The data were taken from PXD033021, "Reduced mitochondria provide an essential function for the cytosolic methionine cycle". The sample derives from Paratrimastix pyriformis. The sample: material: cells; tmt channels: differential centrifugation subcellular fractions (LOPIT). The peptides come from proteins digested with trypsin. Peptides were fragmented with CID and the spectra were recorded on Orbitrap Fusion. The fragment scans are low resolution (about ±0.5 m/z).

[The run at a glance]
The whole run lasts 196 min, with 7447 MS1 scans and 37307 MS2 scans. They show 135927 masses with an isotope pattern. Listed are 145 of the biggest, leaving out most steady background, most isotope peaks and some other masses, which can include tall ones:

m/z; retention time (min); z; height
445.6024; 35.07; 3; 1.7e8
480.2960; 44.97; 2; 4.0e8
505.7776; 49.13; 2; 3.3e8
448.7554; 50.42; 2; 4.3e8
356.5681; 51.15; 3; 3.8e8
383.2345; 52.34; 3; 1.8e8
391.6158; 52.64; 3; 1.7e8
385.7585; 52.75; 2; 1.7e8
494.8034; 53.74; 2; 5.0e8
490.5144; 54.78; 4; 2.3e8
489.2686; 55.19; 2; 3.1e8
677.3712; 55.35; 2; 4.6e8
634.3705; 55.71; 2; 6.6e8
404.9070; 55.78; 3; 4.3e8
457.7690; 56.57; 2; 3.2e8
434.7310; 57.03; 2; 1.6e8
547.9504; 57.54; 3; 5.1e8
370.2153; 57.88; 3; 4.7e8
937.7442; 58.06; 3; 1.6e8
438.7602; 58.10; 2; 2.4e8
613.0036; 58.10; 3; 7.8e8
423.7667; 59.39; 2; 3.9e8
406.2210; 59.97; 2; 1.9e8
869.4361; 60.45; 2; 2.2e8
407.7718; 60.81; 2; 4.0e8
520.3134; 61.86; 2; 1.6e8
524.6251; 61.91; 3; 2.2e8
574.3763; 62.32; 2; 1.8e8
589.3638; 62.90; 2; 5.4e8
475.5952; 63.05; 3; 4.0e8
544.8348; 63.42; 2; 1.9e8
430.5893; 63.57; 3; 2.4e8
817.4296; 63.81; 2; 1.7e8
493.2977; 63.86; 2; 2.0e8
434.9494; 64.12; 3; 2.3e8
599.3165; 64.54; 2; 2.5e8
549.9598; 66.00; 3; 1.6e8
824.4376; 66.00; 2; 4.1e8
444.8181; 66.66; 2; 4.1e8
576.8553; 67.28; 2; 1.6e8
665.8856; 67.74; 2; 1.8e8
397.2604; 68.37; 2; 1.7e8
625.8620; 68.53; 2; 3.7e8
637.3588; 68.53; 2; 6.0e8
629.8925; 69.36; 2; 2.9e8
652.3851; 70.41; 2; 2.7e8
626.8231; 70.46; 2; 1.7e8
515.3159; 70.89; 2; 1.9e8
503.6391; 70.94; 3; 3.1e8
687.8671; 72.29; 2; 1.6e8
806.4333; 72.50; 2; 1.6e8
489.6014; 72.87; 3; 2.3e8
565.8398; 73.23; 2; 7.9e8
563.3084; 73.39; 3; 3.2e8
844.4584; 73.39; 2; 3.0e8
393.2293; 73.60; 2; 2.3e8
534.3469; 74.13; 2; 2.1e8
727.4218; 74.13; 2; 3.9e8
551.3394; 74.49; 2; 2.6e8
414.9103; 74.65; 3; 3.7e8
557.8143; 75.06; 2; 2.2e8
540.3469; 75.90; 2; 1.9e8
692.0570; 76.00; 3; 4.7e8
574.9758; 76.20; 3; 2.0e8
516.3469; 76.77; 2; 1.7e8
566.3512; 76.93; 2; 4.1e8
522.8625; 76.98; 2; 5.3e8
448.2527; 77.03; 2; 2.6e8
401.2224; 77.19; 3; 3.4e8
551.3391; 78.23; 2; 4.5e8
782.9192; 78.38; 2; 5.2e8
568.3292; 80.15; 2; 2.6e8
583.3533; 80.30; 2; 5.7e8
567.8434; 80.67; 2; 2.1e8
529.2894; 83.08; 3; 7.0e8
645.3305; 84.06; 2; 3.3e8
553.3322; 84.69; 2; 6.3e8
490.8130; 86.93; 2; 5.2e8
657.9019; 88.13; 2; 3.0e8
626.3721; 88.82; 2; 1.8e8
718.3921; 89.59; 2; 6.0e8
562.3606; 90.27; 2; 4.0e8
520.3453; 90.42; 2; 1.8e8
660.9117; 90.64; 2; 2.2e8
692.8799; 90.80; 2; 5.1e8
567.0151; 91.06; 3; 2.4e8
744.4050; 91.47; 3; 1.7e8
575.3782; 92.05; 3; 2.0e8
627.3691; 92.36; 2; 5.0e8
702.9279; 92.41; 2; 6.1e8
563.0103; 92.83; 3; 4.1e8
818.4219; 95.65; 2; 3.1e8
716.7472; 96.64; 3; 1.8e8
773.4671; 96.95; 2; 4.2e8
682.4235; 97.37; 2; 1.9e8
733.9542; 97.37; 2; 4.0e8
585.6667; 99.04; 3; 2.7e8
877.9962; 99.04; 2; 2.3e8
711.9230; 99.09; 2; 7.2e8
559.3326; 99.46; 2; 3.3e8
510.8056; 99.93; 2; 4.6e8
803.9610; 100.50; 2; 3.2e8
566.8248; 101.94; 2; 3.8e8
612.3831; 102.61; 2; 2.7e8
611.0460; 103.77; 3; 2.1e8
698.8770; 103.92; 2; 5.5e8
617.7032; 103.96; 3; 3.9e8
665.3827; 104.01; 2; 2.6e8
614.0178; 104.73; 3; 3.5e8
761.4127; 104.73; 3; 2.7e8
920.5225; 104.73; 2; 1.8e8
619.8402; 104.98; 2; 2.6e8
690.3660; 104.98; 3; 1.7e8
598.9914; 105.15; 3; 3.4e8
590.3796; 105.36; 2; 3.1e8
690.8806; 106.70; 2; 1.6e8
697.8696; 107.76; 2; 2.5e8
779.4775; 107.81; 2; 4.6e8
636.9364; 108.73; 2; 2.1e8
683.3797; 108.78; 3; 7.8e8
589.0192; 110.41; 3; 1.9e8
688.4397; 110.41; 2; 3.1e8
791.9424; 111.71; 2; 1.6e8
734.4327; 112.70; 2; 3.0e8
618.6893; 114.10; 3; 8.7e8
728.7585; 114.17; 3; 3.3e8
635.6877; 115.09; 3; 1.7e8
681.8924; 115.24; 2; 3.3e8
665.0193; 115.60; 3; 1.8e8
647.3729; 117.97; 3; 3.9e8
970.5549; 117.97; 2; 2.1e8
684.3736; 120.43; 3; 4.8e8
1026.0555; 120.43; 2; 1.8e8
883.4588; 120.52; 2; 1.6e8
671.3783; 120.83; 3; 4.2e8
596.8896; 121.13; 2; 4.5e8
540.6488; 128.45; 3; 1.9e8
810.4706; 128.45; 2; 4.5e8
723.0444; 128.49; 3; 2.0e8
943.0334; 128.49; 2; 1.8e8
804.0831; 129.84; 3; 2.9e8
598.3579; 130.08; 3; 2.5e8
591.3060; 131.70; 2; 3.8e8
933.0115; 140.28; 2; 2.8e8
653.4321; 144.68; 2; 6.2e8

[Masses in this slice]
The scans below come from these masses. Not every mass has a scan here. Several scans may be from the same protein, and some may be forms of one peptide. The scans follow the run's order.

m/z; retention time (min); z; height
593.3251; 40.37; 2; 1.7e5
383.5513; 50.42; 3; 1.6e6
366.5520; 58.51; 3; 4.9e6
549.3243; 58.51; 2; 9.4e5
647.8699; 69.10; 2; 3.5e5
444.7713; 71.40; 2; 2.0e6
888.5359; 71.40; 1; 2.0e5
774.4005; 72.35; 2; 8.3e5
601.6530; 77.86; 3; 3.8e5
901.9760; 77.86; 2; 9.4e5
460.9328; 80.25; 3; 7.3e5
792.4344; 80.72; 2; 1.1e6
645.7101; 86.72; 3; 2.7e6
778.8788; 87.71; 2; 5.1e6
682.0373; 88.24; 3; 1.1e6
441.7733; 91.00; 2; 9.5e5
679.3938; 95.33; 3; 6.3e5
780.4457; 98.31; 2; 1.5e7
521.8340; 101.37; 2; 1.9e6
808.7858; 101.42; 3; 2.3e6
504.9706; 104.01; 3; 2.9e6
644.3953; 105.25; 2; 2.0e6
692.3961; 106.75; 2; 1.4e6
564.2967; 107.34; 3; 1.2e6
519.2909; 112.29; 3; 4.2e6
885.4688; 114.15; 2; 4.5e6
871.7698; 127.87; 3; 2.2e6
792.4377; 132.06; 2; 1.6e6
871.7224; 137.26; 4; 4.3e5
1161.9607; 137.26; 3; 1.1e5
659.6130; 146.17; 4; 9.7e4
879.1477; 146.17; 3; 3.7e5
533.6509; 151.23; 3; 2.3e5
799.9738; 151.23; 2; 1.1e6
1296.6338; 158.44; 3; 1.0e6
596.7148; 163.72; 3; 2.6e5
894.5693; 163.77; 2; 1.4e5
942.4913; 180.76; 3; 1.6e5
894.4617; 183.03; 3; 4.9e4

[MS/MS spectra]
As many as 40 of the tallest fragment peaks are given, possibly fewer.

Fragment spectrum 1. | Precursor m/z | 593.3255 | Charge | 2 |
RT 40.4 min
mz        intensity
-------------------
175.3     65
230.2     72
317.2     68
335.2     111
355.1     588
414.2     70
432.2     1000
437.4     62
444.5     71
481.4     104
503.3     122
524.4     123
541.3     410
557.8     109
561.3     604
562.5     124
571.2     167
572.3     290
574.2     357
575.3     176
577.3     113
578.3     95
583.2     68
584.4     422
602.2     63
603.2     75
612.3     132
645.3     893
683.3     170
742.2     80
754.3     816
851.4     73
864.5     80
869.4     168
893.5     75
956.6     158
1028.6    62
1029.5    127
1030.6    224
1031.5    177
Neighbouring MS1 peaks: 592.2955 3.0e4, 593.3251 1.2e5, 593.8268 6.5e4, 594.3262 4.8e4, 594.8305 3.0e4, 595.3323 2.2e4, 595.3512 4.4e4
ID: [+229.1629]-SDAAAPPTAR
Conf.: near certain
Source protein: MINDY deubiquitinase domain-containing protein (PAPYR_12603, A0ABQ8U632)
Ion assignments: y5 = 541.3; y6 = 612.3; y7 = 683.3; y8 = 754.3; y9 = 869.4; b1 = 317.2; b2 = 432.2; b3 = 503.3; b4 = 574.2; b5 = 645.3; y9-H2O = 851.4; b2-H2O = 414.2; precursor-H2O²⁺ = 584.4; b4+i = 575.3

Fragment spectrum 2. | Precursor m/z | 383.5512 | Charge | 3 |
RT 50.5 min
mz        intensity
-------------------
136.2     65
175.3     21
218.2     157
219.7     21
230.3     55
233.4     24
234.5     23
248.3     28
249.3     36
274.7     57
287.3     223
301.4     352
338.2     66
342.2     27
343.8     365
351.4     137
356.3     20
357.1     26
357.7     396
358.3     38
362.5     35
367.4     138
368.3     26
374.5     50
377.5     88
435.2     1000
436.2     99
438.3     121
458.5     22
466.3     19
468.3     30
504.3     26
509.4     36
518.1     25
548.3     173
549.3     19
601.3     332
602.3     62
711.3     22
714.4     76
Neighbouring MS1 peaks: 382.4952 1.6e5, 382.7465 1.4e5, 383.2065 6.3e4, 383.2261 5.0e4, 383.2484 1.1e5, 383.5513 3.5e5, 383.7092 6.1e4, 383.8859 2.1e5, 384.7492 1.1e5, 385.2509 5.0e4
ID: [+229.1629]-HAYIPYR
Conf.: near certain
Source protein: Kinesin motor domain-containing protein (PAPYR_12844, A0ABQ8U5L3)
Ion assignments: y1 = 175.3; y2 = 338.2; y3 = 435.2; y3²⁺ = 218.2; y4 = 548.3; y4²⁺ = 274.7; b1 = 367.4; b2 = 438.3; b2²⁺ = 219.7; b3 = 601.3; b3²⁺ = 301.4; b4 = 714.4; b4²⁺ = 357.7; precursor-H2O³⁺ = 377.5; Imm-Y = 136.2; b1+i = 368.3; y3+i = 436.2; y4+i = 549.3; b3+i = 602.3

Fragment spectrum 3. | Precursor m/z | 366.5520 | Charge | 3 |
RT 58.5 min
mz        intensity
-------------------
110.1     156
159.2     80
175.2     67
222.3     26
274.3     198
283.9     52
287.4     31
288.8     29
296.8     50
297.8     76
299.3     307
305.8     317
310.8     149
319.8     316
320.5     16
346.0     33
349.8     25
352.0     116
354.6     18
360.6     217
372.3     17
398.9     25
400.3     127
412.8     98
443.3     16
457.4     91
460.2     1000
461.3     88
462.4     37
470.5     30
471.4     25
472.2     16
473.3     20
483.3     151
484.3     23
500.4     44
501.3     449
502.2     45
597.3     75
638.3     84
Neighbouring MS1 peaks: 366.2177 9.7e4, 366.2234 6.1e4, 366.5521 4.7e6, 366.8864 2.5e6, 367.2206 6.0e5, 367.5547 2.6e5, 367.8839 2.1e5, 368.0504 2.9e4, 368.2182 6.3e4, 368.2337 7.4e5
ID: [+229.1629]-GLTHWVR
Conf.: near certain
Source protein: MIP plasma membrane transporter (PAPYR_2035, A0ABQ8UVS4)
Ion assignments: y1 = 175.2; y2 = 274.3; y3 = 460.2; y4 = 597.3; y4²⁺ = 299.3; y5²⁺ = 349.8; b2 = 400.3; b3 = 501.3; b4 = 638.3; b4²⁺ = 319.8; b5²⁺ = 412.8; b3-H2O = 483.3; b4-H2O²⁺ = 310.8; a3 = 473.3; precursor-H2O³⁺ = 360.6; Imm-H = 110.1; Imm-W = 159.2; y3+i = 461.3; b3-H2O+i = 484.3; b3+i = 502.2

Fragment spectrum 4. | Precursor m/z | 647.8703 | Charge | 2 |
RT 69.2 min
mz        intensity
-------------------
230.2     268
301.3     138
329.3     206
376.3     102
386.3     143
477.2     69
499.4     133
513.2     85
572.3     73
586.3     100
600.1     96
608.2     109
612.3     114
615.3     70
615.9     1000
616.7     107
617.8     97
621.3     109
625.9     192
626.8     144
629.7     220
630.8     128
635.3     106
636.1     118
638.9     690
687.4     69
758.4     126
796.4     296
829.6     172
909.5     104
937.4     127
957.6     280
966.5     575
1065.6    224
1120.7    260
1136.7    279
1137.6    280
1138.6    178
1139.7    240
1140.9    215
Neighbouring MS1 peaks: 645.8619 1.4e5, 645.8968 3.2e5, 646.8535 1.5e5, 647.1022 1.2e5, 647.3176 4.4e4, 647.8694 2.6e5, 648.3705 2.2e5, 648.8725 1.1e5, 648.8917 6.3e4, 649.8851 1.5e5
ID: [+229.1629]-REPPSAVVGPG
Conf.: very likely
Source protein: UNC93-like protein MFSD11 (PAPYR_10924, A0ABQ8U9V6)
Ion assignments: y3 = 230.2; y4 = 329.3; y6 = 499.4; y7 = 586.3; y10 = 909.5; b1 = 386.3; b3 = 612.3; b5 = 796.4; b7 = 966.5; b8 = 1065.6; precursor-H2O²⁺ = 638.9

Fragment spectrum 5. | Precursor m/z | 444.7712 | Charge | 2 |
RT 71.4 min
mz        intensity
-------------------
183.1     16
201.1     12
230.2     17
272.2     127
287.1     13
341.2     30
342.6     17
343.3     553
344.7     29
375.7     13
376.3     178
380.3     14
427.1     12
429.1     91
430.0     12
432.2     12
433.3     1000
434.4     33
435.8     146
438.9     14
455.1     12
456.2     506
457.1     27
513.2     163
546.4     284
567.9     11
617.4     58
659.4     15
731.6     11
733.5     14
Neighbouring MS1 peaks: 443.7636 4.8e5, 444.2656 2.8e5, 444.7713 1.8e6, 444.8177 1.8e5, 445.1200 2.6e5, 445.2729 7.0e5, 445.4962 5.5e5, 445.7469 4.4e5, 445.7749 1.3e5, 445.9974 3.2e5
ID: [+42.0106]-SAAAIGK[+229.1629]
Conf.: near certain
Source protein: MIP plasma membrane transporter (PAPYR_2035, A0ABQ8UVS4)
Ion assignments: y1 = 376.3; y2 = 433.3; y3 = 546.4; y4 = 617.4; y5²⁺ = 344.7; b3 = 272.2; b4 = 343.3; b5 = 456.2; b6 = 513.2; precursor-H2O²⁺ = 435.8; y2+i = 434.4; b5+i = 457.1

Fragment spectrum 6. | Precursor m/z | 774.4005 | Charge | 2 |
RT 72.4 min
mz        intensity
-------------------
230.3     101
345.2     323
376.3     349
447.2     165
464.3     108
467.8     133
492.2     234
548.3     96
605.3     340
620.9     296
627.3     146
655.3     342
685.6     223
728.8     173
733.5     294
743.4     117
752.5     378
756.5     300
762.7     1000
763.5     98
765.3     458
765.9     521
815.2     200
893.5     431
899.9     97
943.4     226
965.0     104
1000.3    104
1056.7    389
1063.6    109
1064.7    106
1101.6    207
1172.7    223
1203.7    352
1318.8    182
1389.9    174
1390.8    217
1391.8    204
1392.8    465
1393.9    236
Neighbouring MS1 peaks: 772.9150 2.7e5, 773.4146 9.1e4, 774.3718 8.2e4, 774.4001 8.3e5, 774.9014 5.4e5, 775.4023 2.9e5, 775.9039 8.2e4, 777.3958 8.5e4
ID: [+229.1629]-DFYC[+57.0215]QGTAK[+229.1629]
Conf.: near certain
Source protein: Meiotic recombination protein DMC1 (PAPYR_2857, A0ABQ8USD2)
Ion assignments: y1 = 376.3; y2 = 447.2; y3 = 548.3; y4 = 605.3; y5 = 733.5; y6 = 893.5; y7 = 1056.7; y8 = 1203.7; b1 = 345.2; b2 = 492.2; b3 = 655.3; b4 = 815.2; b5 = 943.4; b6 = 1000.3; b7 = 1101.6; b8 = 1172.7; a2 = 464.3; a3 = 627.3; precursor-H2O²⁺ = 765.3

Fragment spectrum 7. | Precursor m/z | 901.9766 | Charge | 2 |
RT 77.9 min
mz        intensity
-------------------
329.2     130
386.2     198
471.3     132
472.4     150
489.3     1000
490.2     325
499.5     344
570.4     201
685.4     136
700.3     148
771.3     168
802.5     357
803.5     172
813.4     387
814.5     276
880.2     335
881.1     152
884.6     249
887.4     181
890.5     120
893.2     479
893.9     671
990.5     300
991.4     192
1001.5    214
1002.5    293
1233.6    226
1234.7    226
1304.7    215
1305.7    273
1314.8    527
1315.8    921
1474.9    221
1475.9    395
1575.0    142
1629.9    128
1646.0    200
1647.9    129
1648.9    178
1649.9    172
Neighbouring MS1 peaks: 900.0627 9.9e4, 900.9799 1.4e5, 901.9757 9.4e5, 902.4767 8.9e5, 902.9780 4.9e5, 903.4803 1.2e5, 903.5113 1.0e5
ID: [+229.1629]-VGLANETSPTDSNLR
Conf.: near certain
Source protein: Trafficking protein particle complex subunit 8 (PAPYR_5739, A0ABQ8UJE2)
Ion assignments: y4 = 489.3; y7 = 802.5; y9 = 990.5; y11 = 1233.6; y12 = 1304.7; y14 = 1474.9; b1 = 329.2; b2 = 386.2; b3 = 499.5; b4 = 570.4; b6 = 813.4; b8 = 1001.5; b11 = 1314.8; y4-NH3 = 472.4; a3 or y4-H2O = 471.3; precursor-H2O²⁺ = 893.2; precursor-NH3²⁺ = 893.9; y4+i = 490.2; y7+i = 803.5; y9+i = 991.4

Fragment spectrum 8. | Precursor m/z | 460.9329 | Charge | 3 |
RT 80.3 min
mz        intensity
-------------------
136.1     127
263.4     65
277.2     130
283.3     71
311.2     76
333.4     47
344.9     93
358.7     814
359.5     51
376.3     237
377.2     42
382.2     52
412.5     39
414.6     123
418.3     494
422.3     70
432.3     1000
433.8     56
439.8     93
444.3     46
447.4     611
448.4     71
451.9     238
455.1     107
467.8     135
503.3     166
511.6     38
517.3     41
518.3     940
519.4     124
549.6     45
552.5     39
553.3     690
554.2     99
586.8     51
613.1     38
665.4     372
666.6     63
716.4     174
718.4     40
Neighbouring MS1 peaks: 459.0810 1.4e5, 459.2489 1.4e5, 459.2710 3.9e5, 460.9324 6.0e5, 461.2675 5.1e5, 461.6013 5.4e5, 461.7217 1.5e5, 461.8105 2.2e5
ID: [+229.1629]-WHYFAAK[+229.1629]
Conf.: near certain
Source protein: ALG-2 interacting protein X (PAPYR_5852, A0ABQ8UGS3)
Ion assignments: y1 = 376.3; y2 = 447.4; y3 = 518.3; y4 = 665.4; y4²⁺ = 333.4; y5²⁺ = 414.6; b2 = 553.3; b2²⁺ = 277.2; b3 = 716.4; b3²⁺ = 358.7; b4²⁺ = 432.3; b5²⁺ = 467.8; b6²⁺ = 503.3; precursor-H2O³⁺ = 455.1; Imm-Y = 136.1; y1+i = 377.2; y2+i = 448.4; y3+i = 519.4; b2+i = 554.2; y4+i = 666.6

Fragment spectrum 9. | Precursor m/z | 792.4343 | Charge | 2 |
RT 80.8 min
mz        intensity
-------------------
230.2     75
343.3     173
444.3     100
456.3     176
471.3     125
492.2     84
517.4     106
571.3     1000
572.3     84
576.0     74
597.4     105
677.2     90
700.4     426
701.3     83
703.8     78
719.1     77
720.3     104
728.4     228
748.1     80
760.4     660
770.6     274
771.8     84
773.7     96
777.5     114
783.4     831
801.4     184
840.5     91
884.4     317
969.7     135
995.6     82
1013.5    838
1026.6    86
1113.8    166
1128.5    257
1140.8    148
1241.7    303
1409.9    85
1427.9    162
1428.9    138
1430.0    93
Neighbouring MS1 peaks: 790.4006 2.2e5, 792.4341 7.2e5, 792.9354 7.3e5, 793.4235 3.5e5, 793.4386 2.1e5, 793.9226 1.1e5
ID: [+229.1629]-LLDETPAGSPAQR
Conf.: near certain
Source protein: ALG-2 interacting protein X (PAPYR_5852, A0ABQ8UGS3)
Ion assignments: y4 = 471.3; y9 = 884.4; y10 = 1013.5; y11 = 1128.5; y12 = 1241.7; b1 = 343.3; b2 = 456.3; b3 = 571.3; b4 = 700.4; b5 = 801.4; b8 = 1026.6; b12 = 1409.9; y6-H2O = 597.4; y10-H2O = 995.6; b3+i = 572.3; b4+i = 701.3

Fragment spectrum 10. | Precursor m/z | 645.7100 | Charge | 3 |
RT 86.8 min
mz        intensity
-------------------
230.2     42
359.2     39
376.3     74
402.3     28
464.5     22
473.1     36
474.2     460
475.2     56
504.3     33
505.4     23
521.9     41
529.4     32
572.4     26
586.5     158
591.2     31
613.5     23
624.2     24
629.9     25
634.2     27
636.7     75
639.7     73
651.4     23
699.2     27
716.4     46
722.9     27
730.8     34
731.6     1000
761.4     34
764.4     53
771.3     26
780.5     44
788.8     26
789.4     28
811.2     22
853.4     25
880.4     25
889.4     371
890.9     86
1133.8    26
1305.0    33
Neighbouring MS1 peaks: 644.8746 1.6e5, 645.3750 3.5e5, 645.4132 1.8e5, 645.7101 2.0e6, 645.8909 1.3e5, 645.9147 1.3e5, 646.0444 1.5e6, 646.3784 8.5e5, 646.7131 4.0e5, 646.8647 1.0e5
ID: [+229.1629]-EDPK[+229.1629]NELFQK[+229.1629]
Conf.: near certain
Source protein: Uncharacterized protein (PAPYR_6618, A0ABQ8UHY6)
Ion assignments: y1 = 376.3; y3 = 651.4; y4 = 764.4; y8²⁺ = 731.6; y9²⁺ = 789.4; b2 = 474.2; b5²⁺ = 521.9; b6²⁺ = 586.5; b8²⁺ = 716.4; b2+i = 475.2

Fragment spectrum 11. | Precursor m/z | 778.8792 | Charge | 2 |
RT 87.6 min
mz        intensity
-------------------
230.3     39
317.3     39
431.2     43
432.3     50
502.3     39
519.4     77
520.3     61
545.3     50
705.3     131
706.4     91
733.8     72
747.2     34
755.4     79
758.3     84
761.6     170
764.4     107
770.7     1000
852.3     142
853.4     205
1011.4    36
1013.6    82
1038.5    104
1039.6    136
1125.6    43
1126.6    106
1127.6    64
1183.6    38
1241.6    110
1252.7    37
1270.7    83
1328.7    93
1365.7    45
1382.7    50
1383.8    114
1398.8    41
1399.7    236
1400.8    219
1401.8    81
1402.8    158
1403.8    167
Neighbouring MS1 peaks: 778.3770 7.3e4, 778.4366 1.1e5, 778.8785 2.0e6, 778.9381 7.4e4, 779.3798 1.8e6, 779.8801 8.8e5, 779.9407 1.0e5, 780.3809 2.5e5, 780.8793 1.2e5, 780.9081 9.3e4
ID: [+229.1629]-SNNC[+57.0215]FWSGSLR
Conf.: near certain
Source protein: Trafficking protein particle complex subunit 8 (PAPYR_5739, A0ABQ8UJE2)
Ion assignments: y4 = 432.3; y5 = 519.4; y9 = 1126.6; b1 = 317.3; b2 = 431.2; b3 = 545.3; b6 = 1038.5; b7 = 1125.6; b10 = 1382.7; y5-NH3 = 502.3; b9-NH3 = 1252.7; b10-NH3 = 1365.7; a9 = 1241.6; b4 or y6 = 705.3; y7 or b5 = 852.3; precursor-NH3²⁺ = 770.7; y9+i = 1127.6

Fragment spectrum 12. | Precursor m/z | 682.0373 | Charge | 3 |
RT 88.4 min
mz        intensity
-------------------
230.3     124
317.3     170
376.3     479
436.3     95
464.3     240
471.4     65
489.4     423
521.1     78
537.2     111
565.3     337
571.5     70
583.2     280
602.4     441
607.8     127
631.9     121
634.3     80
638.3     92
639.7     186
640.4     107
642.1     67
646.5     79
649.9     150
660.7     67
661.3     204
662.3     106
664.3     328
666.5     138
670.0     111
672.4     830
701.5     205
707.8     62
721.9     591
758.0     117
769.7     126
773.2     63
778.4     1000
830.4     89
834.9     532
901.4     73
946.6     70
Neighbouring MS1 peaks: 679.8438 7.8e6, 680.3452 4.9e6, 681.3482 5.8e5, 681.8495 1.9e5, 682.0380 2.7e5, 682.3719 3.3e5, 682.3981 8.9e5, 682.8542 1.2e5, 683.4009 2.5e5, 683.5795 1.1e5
ID: [+229.1629]-SDPDEQANQEVILK[+229.1629]
Conf.: near certain
Source protein: MINDY deubiquitinase domain-containing protein (PAPYR_12603, A0ABQ8U632)
Ion assignments: y1 = 376.3; y2 = 489.4; y3 = 602.4; y4 = 701.5; y7²⁺ = 537.2; b1 = 317.3; b5 = 773.2; b6 = 901.4; b9²⁺ = 607.8; b10²⁺ = 672.4; b11²⁺ = 721.9; b12²⁺ = 778.4; b13²⁺ = 834.9; y2-H2O = 471.4

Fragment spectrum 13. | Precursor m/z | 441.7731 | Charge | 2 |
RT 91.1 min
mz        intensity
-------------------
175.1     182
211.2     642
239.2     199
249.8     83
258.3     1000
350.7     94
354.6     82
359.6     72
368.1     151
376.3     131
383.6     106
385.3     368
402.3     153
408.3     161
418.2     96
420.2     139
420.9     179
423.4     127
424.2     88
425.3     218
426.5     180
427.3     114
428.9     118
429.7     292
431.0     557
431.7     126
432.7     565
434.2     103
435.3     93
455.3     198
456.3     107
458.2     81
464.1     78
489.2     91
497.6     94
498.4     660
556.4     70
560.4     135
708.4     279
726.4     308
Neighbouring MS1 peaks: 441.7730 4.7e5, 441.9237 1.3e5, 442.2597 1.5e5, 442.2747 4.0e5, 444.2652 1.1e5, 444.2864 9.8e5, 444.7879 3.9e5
ID: none found

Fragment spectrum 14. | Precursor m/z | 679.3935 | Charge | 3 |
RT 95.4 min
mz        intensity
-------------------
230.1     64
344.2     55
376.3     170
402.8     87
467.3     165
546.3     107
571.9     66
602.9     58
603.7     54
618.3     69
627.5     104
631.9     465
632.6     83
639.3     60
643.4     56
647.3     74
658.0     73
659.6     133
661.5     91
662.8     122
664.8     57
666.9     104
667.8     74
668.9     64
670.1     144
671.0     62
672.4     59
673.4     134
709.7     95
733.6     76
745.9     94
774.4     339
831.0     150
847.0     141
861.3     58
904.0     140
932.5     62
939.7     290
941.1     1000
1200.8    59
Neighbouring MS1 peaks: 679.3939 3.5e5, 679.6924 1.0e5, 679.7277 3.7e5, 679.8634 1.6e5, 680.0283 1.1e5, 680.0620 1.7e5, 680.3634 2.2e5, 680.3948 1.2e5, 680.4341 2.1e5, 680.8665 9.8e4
ID: [+229.1629]-NAMIDSLEEAK[+229.1629]K[+229.1629]
Conf.: near certain
Source protein: Coiled-coil domain-containing protein 22 homolog (PAPYR_5025, A0ABQ8UIC3)
Ion assignments: y1 = 376.3; y2 = 733.6; y3²⁺ = 402.8; y4²⁺ = 467.3; y7²⁺ = 631.9; y9²⁺ = 745.9; y11²⁺ = 847.0; b1 = 344.2; b3 = 546.3; b5 = 774.4; b11²⁺ = 831.0; b10-H2O²⁺ = 643.4; precursor-H2O³⁺ = 673.4

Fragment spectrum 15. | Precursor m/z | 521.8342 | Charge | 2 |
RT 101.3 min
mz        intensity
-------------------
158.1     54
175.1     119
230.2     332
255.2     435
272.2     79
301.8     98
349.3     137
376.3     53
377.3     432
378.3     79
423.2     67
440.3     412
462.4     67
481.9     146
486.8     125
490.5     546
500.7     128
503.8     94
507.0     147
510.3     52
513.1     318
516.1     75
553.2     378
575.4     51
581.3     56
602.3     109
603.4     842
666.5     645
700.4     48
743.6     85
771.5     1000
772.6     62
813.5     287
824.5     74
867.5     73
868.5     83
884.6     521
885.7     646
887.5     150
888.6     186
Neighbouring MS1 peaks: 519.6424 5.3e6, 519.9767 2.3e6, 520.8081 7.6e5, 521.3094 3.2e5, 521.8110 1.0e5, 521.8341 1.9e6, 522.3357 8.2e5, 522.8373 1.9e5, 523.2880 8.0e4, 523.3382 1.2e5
ID: no peptide assigned

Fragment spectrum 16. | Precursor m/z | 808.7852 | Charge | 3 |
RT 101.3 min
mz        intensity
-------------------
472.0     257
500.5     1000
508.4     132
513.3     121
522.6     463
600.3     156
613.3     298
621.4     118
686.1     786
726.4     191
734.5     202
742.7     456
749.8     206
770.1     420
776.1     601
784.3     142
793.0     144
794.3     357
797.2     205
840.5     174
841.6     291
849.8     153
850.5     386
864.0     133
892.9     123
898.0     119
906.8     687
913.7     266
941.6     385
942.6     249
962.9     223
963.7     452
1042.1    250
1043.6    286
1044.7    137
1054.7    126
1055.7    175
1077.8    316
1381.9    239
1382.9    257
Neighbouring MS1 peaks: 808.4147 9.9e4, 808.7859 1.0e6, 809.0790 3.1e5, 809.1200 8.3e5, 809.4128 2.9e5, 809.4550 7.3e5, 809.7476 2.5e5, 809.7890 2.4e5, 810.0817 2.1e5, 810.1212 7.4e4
ID: [+229.1629]-RTQQQATPTELTNLLPERV
Conf.: near certain
Source protein: MIP plasma membrane transporter (PAPYR_2035, A0ABQ8UVS4)
Ion assignments: y4 = 500.5; y5 = 613.3; y7 = 840.5; y8 = 941.6; y9 = 1054.7; y12 = 1381.9; b7 = 1043.6; b7²⁺ = 522.6; b9²⁺ = 621.4; b10²⁺ = 686.1; b11²⁺ = 742.7; b12²⁺ = 793.0; b14²⁺ = 906.8; b18³⁺ = 770.1; b12-H2O²⁺ = 784.3; y6 or b4-NH3 = 726.4; b7+i = 1044.7; y12+i = 1382.9

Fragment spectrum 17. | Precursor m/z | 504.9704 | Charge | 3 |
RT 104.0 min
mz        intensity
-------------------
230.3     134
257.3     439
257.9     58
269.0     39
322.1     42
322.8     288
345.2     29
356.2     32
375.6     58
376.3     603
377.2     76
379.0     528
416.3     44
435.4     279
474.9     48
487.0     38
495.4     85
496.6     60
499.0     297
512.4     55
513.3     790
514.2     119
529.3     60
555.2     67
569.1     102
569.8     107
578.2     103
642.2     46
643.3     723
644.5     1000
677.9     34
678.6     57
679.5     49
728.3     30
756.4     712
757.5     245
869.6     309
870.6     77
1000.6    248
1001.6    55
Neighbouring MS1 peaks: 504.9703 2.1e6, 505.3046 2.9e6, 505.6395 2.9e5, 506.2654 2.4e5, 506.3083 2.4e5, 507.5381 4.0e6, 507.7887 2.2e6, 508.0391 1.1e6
ID: [+229.1629]-DALNILMHK[+229.1629]
Conf.: near certain
Source protein: Trafficking protein particle complex subunit 8 (PAPYR_5739, A0ABQ8UJE2)
Ion assignments: y1 = 376.3; y2 = 513.3; y2²⁺ = 257.3; y3 = 644.5; b1 = 345.2; b2 = 416.3; b3 = 529.3; b4 = 643.3; b5 = 756.4; b5²⁺ = 379.0; b6 = 869.6; b6²⁺ = 435.4; b7 = 1000.6; b8²⁺ = 569.8; y2-H2O = 495.4; precursor-H2O³⁺ = 499.0; y1+i = 377.2; y2+i = 514.2; b7+i = 1001.6

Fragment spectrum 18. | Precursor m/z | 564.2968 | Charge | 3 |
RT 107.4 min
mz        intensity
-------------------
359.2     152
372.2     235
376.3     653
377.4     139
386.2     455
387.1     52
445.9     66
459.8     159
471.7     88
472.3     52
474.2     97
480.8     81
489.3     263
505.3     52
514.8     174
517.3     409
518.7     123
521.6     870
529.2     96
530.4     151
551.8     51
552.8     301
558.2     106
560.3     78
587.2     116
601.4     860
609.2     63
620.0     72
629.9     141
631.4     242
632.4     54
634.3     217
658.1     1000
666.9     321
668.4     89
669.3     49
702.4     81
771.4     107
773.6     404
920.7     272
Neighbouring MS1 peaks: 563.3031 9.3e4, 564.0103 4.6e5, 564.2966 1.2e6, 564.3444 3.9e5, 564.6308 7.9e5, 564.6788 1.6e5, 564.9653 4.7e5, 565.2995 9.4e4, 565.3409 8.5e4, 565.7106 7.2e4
ID: [+229.1629]-FQEHFDALDALR
Conf.: near certain
Source protein: ALG-2 interacting protein X (PAPYR_5852, A0ABQ8UGS3)
Ion assignments: y3 = 359.2; y4 = 474.2; y5 = 587.2; y7 = 773.6; y9²⁺ = 529.2; b2 = 505.3; b3 = 634.3; b4 = 771.4; b4²⁺ = 386.2; b5²⁺ = 459.8; b6²⁺ = 517.3; b7²⁺ = 552.8; b8²⁺ = 609.2; b9²⁺ = 666.9; b10²⁺ = 702.4; y11²⁺ or y6 = 658.1

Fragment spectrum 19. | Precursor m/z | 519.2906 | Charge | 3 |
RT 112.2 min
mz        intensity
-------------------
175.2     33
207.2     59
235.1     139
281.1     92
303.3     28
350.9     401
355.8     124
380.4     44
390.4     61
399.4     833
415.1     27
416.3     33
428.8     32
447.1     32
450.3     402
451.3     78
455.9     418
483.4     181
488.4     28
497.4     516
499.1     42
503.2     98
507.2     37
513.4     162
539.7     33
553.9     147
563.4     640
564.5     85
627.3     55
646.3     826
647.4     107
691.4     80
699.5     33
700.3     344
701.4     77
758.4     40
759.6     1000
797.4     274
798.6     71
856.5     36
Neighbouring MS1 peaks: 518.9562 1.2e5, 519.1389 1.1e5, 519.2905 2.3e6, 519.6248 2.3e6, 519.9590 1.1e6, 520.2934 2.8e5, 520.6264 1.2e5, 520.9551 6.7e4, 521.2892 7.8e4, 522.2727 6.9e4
ID: [+229.1629]-WTELPHLFQR
Conf.: near certain
Source protein: Trafficking protein particle complex subunit 8 (PAPYR_5739, A0ABQ8UJE2)
Ion assignments: y1 = 175.2; y2 = 303.3; y3 = 450.3; y4 = 563.4; y5 = 700.3; y5²⁺ = 350.9; y6 = 797.4; y6²⁺ = 399.4; y7²⁺ = 455.9; b1 = 416.3; b3 = 646.3; b5 = 856.5; b5²⁺ = 428.8; b6²⁺ = 497.4; b7²⁺ = 553.9; b8²⁺ = 627.3; b9²⁺ = 691.4; b6-H2O²⁺ = 488.4; precursor-H2O³⁺ = 513.4; y3+i = 451.3; y4+i = 564.5; b3+i = 647.4; y5+i = 701.4; y6+i = 798.6

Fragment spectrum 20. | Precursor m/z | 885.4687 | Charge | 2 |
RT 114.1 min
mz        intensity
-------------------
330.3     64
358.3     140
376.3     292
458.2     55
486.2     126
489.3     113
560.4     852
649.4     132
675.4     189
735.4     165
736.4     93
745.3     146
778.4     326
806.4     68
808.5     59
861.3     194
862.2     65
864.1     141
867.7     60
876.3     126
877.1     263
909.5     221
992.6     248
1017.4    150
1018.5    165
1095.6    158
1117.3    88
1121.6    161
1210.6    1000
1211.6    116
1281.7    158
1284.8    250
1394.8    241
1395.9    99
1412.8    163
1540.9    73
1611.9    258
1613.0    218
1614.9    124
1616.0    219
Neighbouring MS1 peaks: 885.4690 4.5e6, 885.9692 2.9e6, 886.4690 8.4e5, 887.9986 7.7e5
ID: [+229.1629]-QQYEMWDALK[+229.1629]
Conf.: near certain
Source protein: Trafficking protein particle complex subunit 8 (PAPYR_5739, A0ABQ8UJE2)
Ion assignments: y1 = 376.3; y2 = 489.3; y3 = 560.4; y4 = 675.4; y6 = 992.6; y7 = 1121.6; y8 = 1284.8; y9 = 1412.8; b1 = 358.3; b2 = 486.2; b3 = 649.4; b4 = 778.4; b5 = 909.5; b6 = 1095.6; b7 = 1210.6; b8 = 1281.7; b9 = 1394.8; a1 = 330.3; a2 = 458.2; precursor-H2O²⁺ = 876.3; b7+i = 1211.6; b9+i = 1395.9

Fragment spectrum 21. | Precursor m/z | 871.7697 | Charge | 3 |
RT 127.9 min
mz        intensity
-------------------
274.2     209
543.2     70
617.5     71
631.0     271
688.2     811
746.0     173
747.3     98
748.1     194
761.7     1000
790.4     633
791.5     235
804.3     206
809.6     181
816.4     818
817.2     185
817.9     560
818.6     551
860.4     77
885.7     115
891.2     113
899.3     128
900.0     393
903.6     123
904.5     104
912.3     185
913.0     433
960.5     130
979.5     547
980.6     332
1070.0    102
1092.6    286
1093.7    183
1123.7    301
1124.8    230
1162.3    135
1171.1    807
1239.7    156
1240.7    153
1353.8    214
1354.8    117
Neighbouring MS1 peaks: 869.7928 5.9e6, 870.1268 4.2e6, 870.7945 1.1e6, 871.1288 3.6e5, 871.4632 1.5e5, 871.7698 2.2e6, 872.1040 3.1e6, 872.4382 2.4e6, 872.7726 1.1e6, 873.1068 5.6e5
ID: [+229.1629]-LGFAGDLGYHNFLYPNESDVR
Conf.: near certain
Source protein: Coiled-coil domain-containing protein 22 homolog (PAPYR_5025, A0ABQ8UIC3)
Ion assignments: y2 = 274.2; y7 = 816.4; y8 = 979.5; y9 = 1092.6; y10 = 1239.7; y11 = 1353.8; y12²⁺ = 746.0; y15²⁺ = 912.3; b6 = 790.4; b7 = 903.6; b8 = 960.5; b9 = 1123.7; b10²⁺ = 631.0; b11²⁺ = 688.2; b12²⁺ = 761.7; b13²⁺ = 817.9; b14²⁺ = 899.3; b17²⁺ = 1070.0; b6+i = 791.5; y7+i = 817.2; y8+i = 980.6; y9+i = 1093.7; b9+i = 1124.8; y10+i = 1240.7; y11+i = 1354.8

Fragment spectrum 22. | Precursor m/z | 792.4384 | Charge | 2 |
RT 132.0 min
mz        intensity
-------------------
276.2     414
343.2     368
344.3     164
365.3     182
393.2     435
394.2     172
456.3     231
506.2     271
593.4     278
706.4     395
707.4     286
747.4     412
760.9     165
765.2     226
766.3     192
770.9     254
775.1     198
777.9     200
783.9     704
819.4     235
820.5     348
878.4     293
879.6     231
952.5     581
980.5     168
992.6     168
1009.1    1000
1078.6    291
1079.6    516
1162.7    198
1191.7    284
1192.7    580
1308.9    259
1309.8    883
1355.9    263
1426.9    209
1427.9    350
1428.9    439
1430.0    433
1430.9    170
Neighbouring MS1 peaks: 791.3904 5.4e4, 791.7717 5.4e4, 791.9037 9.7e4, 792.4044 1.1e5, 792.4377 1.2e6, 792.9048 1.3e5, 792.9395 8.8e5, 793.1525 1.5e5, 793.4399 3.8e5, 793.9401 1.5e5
ID: [+229.1629]-YLSLLC[+57.0215]SIETR
Conf.: near certain
Source protein: ALG-2 interacting protein X (PAPYR_5852, A0ABQ8UGS3)
Ion assignments: y2 = 276.2; y6 = 765.2; y7 = 878.4; y9 = 1078.6; y10 = 1191.7; b1 = 393.2; b2 = 506.2; b3 = 593.4; b4 = 706.4; b5 = 819.4; b9 = 1308.9; a1 = 365.3

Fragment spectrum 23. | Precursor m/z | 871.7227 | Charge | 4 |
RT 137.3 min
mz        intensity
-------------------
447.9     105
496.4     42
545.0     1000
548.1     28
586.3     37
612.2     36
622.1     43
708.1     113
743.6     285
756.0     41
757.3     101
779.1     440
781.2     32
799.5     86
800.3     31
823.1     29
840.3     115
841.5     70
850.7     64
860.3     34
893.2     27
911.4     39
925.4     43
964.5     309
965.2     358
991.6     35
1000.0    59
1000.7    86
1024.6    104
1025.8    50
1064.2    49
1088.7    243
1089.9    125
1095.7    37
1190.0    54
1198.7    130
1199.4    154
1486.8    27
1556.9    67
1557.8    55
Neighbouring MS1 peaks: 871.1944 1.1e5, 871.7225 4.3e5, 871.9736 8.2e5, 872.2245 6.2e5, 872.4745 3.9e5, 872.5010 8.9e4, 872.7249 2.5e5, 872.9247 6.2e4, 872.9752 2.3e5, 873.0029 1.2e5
ID: [+229.1629]-VVEEAPAVAM[+15.9949]DGAAPMPLGSSGLPPPPNPIK[+229.1629]
Conf.: very likely
Source protein: MIP plasma membrane transporter (PAPYR_2035, A0ABQ8UVS4)
Ion assignments: y3 = 586.3; y6²⁺ = 447.9; y7 = 991.6; y7²⁺ = 496.4; y8 = 1088.7; y8²⁺ = 545.0; y15²⁺ = 850.7; y17²⁺ = 964.5; y18²⁺ = 1000.0; y20²⁺ = 1064.2; b5 = 757.3; b8 = 1024.6; b9 = 1095.7; b13²⁺ = 743.6; b14 = 1556.9; b14²⁺ = 779.1; b16²⁺ = 893.2; b23²⁺ = 1198.7; b12²⁺ or y12-H2O²⁺ = 708.1; b8+i = 1025.8; y8+i = 1089.9; b14+i = 1557.8

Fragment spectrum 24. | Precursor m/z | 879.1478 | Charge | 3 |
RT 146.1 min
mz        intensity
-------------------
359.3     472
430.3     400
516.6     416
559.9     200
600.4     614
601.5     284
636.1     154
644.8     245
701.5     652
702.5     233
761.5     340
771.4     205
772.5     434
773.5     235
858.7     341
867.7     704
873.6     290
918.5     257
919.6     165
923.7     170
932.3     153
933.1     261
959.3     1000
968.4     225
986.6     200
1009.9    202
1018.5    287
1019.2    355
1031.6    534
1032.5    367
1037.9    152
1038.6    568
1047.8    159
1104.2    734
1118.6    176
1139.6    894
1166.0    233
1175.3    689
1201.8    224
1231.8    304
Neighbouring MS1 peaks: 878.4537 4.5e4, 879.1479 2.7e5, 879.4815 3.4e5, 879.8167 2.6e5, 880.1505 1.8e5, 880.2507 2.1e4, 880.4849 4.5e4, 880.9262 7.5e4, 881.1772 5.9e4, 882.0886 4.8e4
ID: [+229.1629]-AAAAQEFISSTQSQLTATGLAALR
Conf.: near certain
Source protein: MINDY deubiquitinase domain-containing protein (PAPYR_12603, A0ABQ8U632)
Ion assignments: y3 = 359.3; y4 = 430.3; y6 = 600.4; y7 = 701.5; y8 = 772.5; y9 = 873.6; y10 = 986.6; y12 = 1201.8; y18²⁺ = 933.1; b6 = 771.4; b7 = 918.5; b8 = 1031.6; b9 = 1118.6; b9²⁺ = 559.9; b13²⁺ = 761.5; b17²⁺ = 968.4; b18²⁺ = 1018.5; b16-H2O²⁺ = 923.7; b17-H2O²⁺ = 959.3; y7+i = 702.5; y8+i = 773.5; b7+i = 919.6; b8+i = 1032.5

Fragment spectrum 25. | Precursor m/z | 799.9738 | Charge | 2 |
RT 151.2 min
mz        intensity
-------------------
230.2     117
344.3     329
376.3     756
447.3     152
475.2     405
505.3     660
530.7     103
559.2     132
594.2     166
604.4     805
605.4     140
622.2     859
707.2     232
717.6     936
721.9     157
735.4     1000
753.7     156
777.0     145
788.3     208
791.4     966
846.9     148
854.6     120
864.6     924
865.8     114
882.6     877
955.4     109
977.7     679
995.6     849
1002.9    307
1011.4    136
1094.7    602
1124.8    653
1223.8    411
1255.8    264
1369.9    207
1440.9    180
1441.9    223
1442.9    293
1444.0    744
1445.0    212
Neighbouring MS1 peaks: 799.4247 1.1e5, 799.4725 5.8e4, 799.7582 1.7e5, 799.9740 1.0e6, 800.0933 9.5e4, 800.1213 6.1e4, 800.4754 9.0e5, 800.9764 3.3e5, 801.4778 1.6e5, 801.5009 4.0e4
ID: [+229.1629]-NMFLFLVEK[+229.1629]
Conf.: near certain
Source protein: Coiled-coil domain-containing protein 22 homolog (PAPYR_5025, A0ABQ8UIC3)
Ion assignments: y1 = 376.3; y2 = 505.3; y4 = 717.6; y5 = 864.6; y6 = 977.7; y7 = 1124.8; y8 = 1255.8; b1 = 344.3; b2 = 475.2; b4 = 735.4; b5 = 882.6; b6 = 995.6; b7 = 1094.7; b8 = 1223.8; a2 = 447.3; a3 = 594.2; a5 = 854.6; y3 or b3-H2O = 604.4; precursor-H2O²⁺ = 791.4; y5+i = 865.8

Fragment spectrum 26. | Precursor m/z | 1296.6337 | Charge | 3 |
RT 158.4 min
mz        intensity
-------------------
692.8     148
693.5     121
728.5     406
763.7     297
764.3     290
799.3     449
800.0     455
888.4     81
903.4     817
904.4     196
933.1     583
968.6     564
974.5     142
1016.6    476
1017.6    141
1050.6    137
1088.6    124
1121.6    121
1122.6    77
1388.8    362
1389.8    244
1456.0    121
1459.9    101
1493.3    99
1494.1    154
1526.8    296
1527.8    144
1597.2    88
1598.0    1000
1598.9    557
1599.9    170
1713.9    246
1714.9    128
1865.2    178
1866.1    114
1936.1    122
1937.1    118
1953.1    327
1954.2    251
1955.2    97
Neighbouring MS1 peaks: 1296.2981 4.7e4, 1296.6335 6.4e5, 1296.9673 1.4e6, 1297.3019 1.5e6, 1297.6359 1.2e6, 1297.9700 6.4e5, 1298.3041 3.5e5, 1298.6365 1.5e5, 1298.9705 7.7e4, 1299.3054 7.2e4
ID: none found

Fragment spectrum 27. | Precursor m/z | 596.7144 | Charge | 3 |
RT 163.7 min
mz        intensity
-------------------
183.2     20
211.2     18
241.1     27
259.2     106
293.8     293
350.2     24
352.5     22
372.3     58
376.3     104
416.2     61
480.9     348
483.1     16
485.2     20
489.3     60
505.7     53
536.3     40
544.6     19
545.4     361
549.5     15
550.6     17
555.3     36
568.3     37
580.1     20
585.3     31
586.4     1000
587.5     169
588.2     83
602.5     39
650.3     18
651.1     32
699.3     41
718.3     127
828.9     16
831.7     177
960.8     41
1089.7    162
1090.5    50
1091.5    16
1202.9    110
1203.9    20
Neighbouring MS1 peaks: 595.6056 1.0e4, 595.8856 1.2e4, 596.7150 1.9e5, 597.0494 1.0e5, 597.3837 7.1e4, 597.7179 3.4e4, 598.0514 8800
ID: [+229.1629]-VLLYLEELPLK[+229.1629]
Conf.: near certain
Source protein: SCY1 protein kinase (PAPYR_95, A0ABQ8UYN6)
Ion assignments: y1 = 376.3; y2 = 489.3; y3 = 586.4; y3²⁺ = 293.8; y4²⁺ = 350.2; b3 = 555.3; b4 = 718.3; b5 = 831.7; b5²⁺ = 416.2; b6 = 960.8; b6²⁺ = 480.9; b7 = 1089.7; b7²⁺ = 545.4; b8 = 1202.9; y3-H2O = 568.3; y3+i = 587.5; b8+i = 1203.9

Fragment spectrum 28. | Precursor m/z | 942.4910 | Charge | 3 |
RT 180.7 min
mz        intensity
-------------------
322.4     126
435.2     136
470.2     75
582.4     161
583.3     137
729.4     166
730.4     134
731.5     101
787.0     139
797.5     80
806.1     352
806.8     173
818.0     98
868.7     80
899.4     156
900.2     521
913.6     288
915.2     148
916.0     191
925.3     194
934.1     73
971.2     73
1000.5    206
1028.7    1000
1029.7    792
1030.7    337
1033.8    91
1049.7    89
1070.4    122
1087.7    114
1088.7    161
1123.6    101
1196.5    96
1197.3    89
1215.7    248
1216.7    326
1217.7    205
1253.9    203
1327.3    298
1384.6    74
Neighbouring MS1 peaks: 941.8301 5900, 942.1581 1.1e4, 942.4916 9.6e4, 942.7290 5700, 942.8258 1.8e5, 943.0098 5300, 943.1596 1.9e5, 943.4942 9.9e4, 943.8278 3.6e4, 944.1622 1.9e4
ID: [+229.1629]-QDTLLDIPEDQIQSGDVFFLFR
Conf.: very likely
Source protein: Inositol-1 (PAPYR_5079, A0ABQ8UIH2)
Ion assignments: y2 = 322.4; y3 = 435.2; y4 = 582.4; y5 = 729.4; y8 = 1000.5; y9 = 1087.7; y10 = 1215.7; y15²⁺ = 899.4; y18²⁺ = 1070.4; b7 = 1028.7; b12²⁺ = 806.1; b14²⁺ = 913.6; b19²⁺ = 1196.5; b7+i = 1029.7

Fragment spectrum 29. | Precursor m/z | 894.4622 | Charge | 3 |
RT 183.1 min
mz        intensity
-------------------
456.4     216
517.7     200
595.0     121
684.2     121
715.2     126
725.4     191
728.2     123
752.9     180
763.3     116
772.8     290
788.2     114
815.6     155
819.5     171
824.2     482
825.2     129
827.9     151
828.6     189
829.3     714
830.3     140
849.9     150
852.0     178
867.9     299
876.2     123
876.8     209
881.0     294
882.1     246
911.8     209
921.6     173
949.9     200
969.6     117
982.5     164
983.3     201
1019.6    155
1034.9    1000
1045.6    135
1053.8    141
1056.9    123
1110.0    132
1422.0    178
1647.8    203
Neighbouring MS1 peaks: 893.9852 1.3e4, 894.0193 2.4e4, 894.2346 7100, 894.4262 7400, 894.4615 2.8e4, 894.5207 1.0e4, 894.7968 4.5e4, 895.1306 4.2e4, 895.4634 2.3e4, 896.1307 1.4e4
ID: [+229.1629]-SLFDSAALPEPFASGLMDSLIDR
Conf.: toss-up
Source protein: Trafficking protein particle complex subunit 8 (PAPYR_5739, A0ABQ8UJE2), if the peptide is right
Ion assignments: y9 = 1019.6; y15 = 1647.8; y15²⁺ = 824.2; y16²⁺ = 881.0; b7 = 921.6; b8 = 1034.9; b12²⁺ = 752.9; b17²⁺ = 982.5; y15-H2O²⁺ = 815.6

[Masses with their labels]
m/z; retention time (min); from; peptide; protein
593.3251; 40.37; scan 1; [+229.1629]-SDAAAPPTAR; MINDY deubiquitinase domain-containing protein (A0ABQ8U632)
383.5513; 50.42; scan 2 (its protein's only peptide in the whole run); [+229.1629]-HAYIPYR; Kinesin motor domain-containing protein (A0ABQ8U5L3) (rests on one peptide)
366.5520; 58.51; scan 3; [+229.1629]-GLTHWVR; MIP plasma membrane transporter (A0ABQ8UVS4)
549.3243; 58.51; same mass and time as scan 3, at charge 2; [+229.1629]-GLTHWVR; MIP plasma membrane transporter (A0ABQ8UVS4)
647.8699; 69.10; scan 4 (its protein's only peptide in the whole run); [+229.1629]-REPPSAVVGPG; UNC93-like protein MFSD11 (A0ABQ8U9V6) (rests on one peptide)
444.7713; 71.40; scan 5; [+42.0106]-SAAAIGK[+229.1629]; MIP plasma membrane transporter (A0ABQ8UVS4)
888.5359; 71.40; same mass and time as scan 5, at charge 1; [+42.0106]-SAAAIGK[+229.1629]; MIP plasma membrane transporter (A0ABQ8UVS4)
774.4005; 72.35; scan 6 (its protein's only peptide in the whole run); [+229.1629]-DFYC[+57.0215]QGTAK[+229.1629]; Meiotic recombination protein DMC1 (A0ABQ8USD2) (rests on one peptide)
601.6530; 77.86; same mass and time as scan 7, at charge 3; [+229.1629]-VGLANETSPTDSNLR; Trafficking protein particle complex subunit 8 (A0ABQ8UJE2)
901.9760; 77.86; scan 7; [+229.1629]-VGLANETSPTDSNLR; Trafficking protein particle complex subunit 8 (A0ABQ8UJE2)
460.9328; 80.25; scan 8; [+229.1629]-WHYFAAK[+229.1629]; ALG-2 interacting protein X (A0ABQ8UGS3)
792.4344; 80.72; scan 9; [+229.1629]-LLDETPAGSPAQR; ALG-2 interacting protein X (A0ABQ8UGS3)
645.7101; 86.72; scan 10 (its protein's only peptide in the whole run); [+229.1629]-EDPK[+229.1629]NELFQK[+229.1629]; Uncharacterized protein (A0ABQ8UHY6) (rests on one peptide)
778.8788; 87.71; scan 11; [+229.1629]-SNNC[+57.0215]FWSGSLR; Trafficking protein particle complex subunit 8 (A0ABQ8UJE2)
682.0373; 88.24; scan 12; [+229.1629]-SDPDEQANQEVILK[+229.1629]; MINDY deubiquitinase domain-containing protein (A0ABQ8U632)
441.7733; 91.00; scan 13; unknown; -
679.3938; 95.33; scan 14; [+229.1629]-NAMIDSLEEAK[+229.1629]K[+229.1629]; Coiled-coil domain-containing protein 22 homolog (A0ABQ8UIC3)
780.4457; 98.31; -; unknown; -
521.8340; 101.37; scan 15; unknown; -
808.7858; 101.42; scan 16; [+229.1629]-RTQQQATPTELTNLLPERV; MIP plasma membrane transporter (A0ABQ8UVS4)
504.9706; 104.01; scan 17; [+229.1629]-DALNILMHK[+229.1629]; Trafficking protein particle complex subunit 8 (A0ABQ8UJE2)
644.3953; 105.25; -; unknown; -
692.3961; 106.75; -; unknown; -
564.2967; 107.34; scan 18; [+229.1629]-FQEHFDALDALR; ALG-2 interacting protein X (A0ABQ8UGS3)
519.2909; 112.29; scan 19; [+229.1629]-WTELPHLFQR; Trafficking protein particle complex subunit 8 (A0ABQ8UJE2)
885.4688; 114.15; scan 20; [+229.1629]-QQYEMWDALK[+229.1629]; Trafficking protein particle complex subunit 8 (A0ABQ8UJE2)
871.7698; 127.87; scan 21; [+229.1629]-LGFAGDLGYHNFLYPNESDVR; Coiled-coil domain-containing protein 22 homolog (A0ABQ8UIC3)
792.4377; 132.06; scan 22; [+229.1629]-YLSLLC[+57.0215]SIETR; ALG-2 interacting protein X (A0ABQ8UGS3)
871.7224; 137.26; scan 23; [+229.1629]-VVEEAPAVAM[+15.9949]DGAAPMPLGSSGLPPPPNPIK[+229.1629]; MIP plasma membrane transporter (A0ABQ8UVS4)
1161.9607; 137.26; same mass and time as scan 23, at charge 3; [+229.1629]-VVEEAPAVAM[+15.9949]DGAAPMPLGSSGLPPPPNPIK[+229.1629]; MIP plasma membrane transporter (A0ABQ8UVS4)
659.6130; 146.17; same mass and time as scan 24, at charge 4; [+229.1629]-AAAAQEFISSTQSQLTATGLAALR; MINDY deubiquitinase domain-containing protein (A0ABQ8U632)
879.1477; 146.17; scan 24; [+229.1629]-AAAAQEFISSTQSQLTATGLAALR; MINDY deubiquitinase domain-containing protein (A0ABQ8U632)
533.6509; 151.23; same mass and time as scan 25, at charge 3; [+229.1629]-NMFLFLVEK[+229.1629]; Coiled-coil domain-containing protein 22 homolog (A0ABQ8UIC3)
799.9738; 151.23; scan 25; [+229.1629]-NMFLFLVEK[+229.1629]; Coiled-coil domain-containing protein 22 homolog (A0ABQ8UIC3)
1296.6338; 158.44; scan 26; unknown; -
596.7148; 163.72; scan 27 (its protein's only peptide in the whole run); [+229.1629]-VLLYLEELPLK[+229.1629]; SCY1 protein kinase (A0ABQ8UYN6) (rests on one peptide)
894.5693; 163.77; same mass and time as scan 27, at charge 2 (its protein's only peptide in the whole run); [+229.1629]-VLLYLEELPLK[+229.1629]; SCY1 protein kinase (A0ABQ8UYN6) (rests on one peptide)
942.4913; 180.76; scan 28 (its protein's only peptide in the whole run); [+229.1629]-QDTLLDIPEDQIQSGDVFFLFR; Inositol-1 (A0ABQ8UIH2) (rests on one peptide)
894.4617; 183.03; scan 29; [+229.1629]-SLFDSAALPEPFASGLMDSLIDR (uncertain); Trafficking protein particle complex subunit 8 (A0ABQ8UJE2), if the peptide is right

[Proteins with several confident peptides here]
- Scans 1, 12 and 24: 3 peptides of MINDY deubiquitinase domain-containing protein (PAPYR_12603, A0ABQ8U632). These scans cover residues 98-111, 185-194 and 198-221 of its 405 residues.
- Scans 3, 5, 16 and 23: 4 peptides of MIP plasma membrane transporter (PAPYR_2035, A0ABQ8UVS4). These scans cover residues 2-8, 108-114, 187-217 and 302-320 of its 320 residues.
- Scans 7, 11, 17, 19 and 20: 5 peptides of Trafficking protein particle complex subunit 8 (PAPYR_5739, A0ABQ8UJE2). These scans cover residues 169-177, 315-325, 415-424, 439-448 and 1106-1120 of its 1241 residues. Scan 29 may belong here too.
- Scans 8, 9, 18 and 22: 4 peptides of ALG-2 interacting protein X (PAPYR_5852, A0ABQ8UGS3). These scans cover residues 34-45, 67-77, 242-248 and 523-535 of its 816 residues.
- Scans 14, 21 and 25: 3 peptides of Coiled-coil domain-containing protein 22 homolog (PAPYR_5025, A0ABQ8UIC3). These scans cover residues 78-107 and 129-140 of its 583 residues.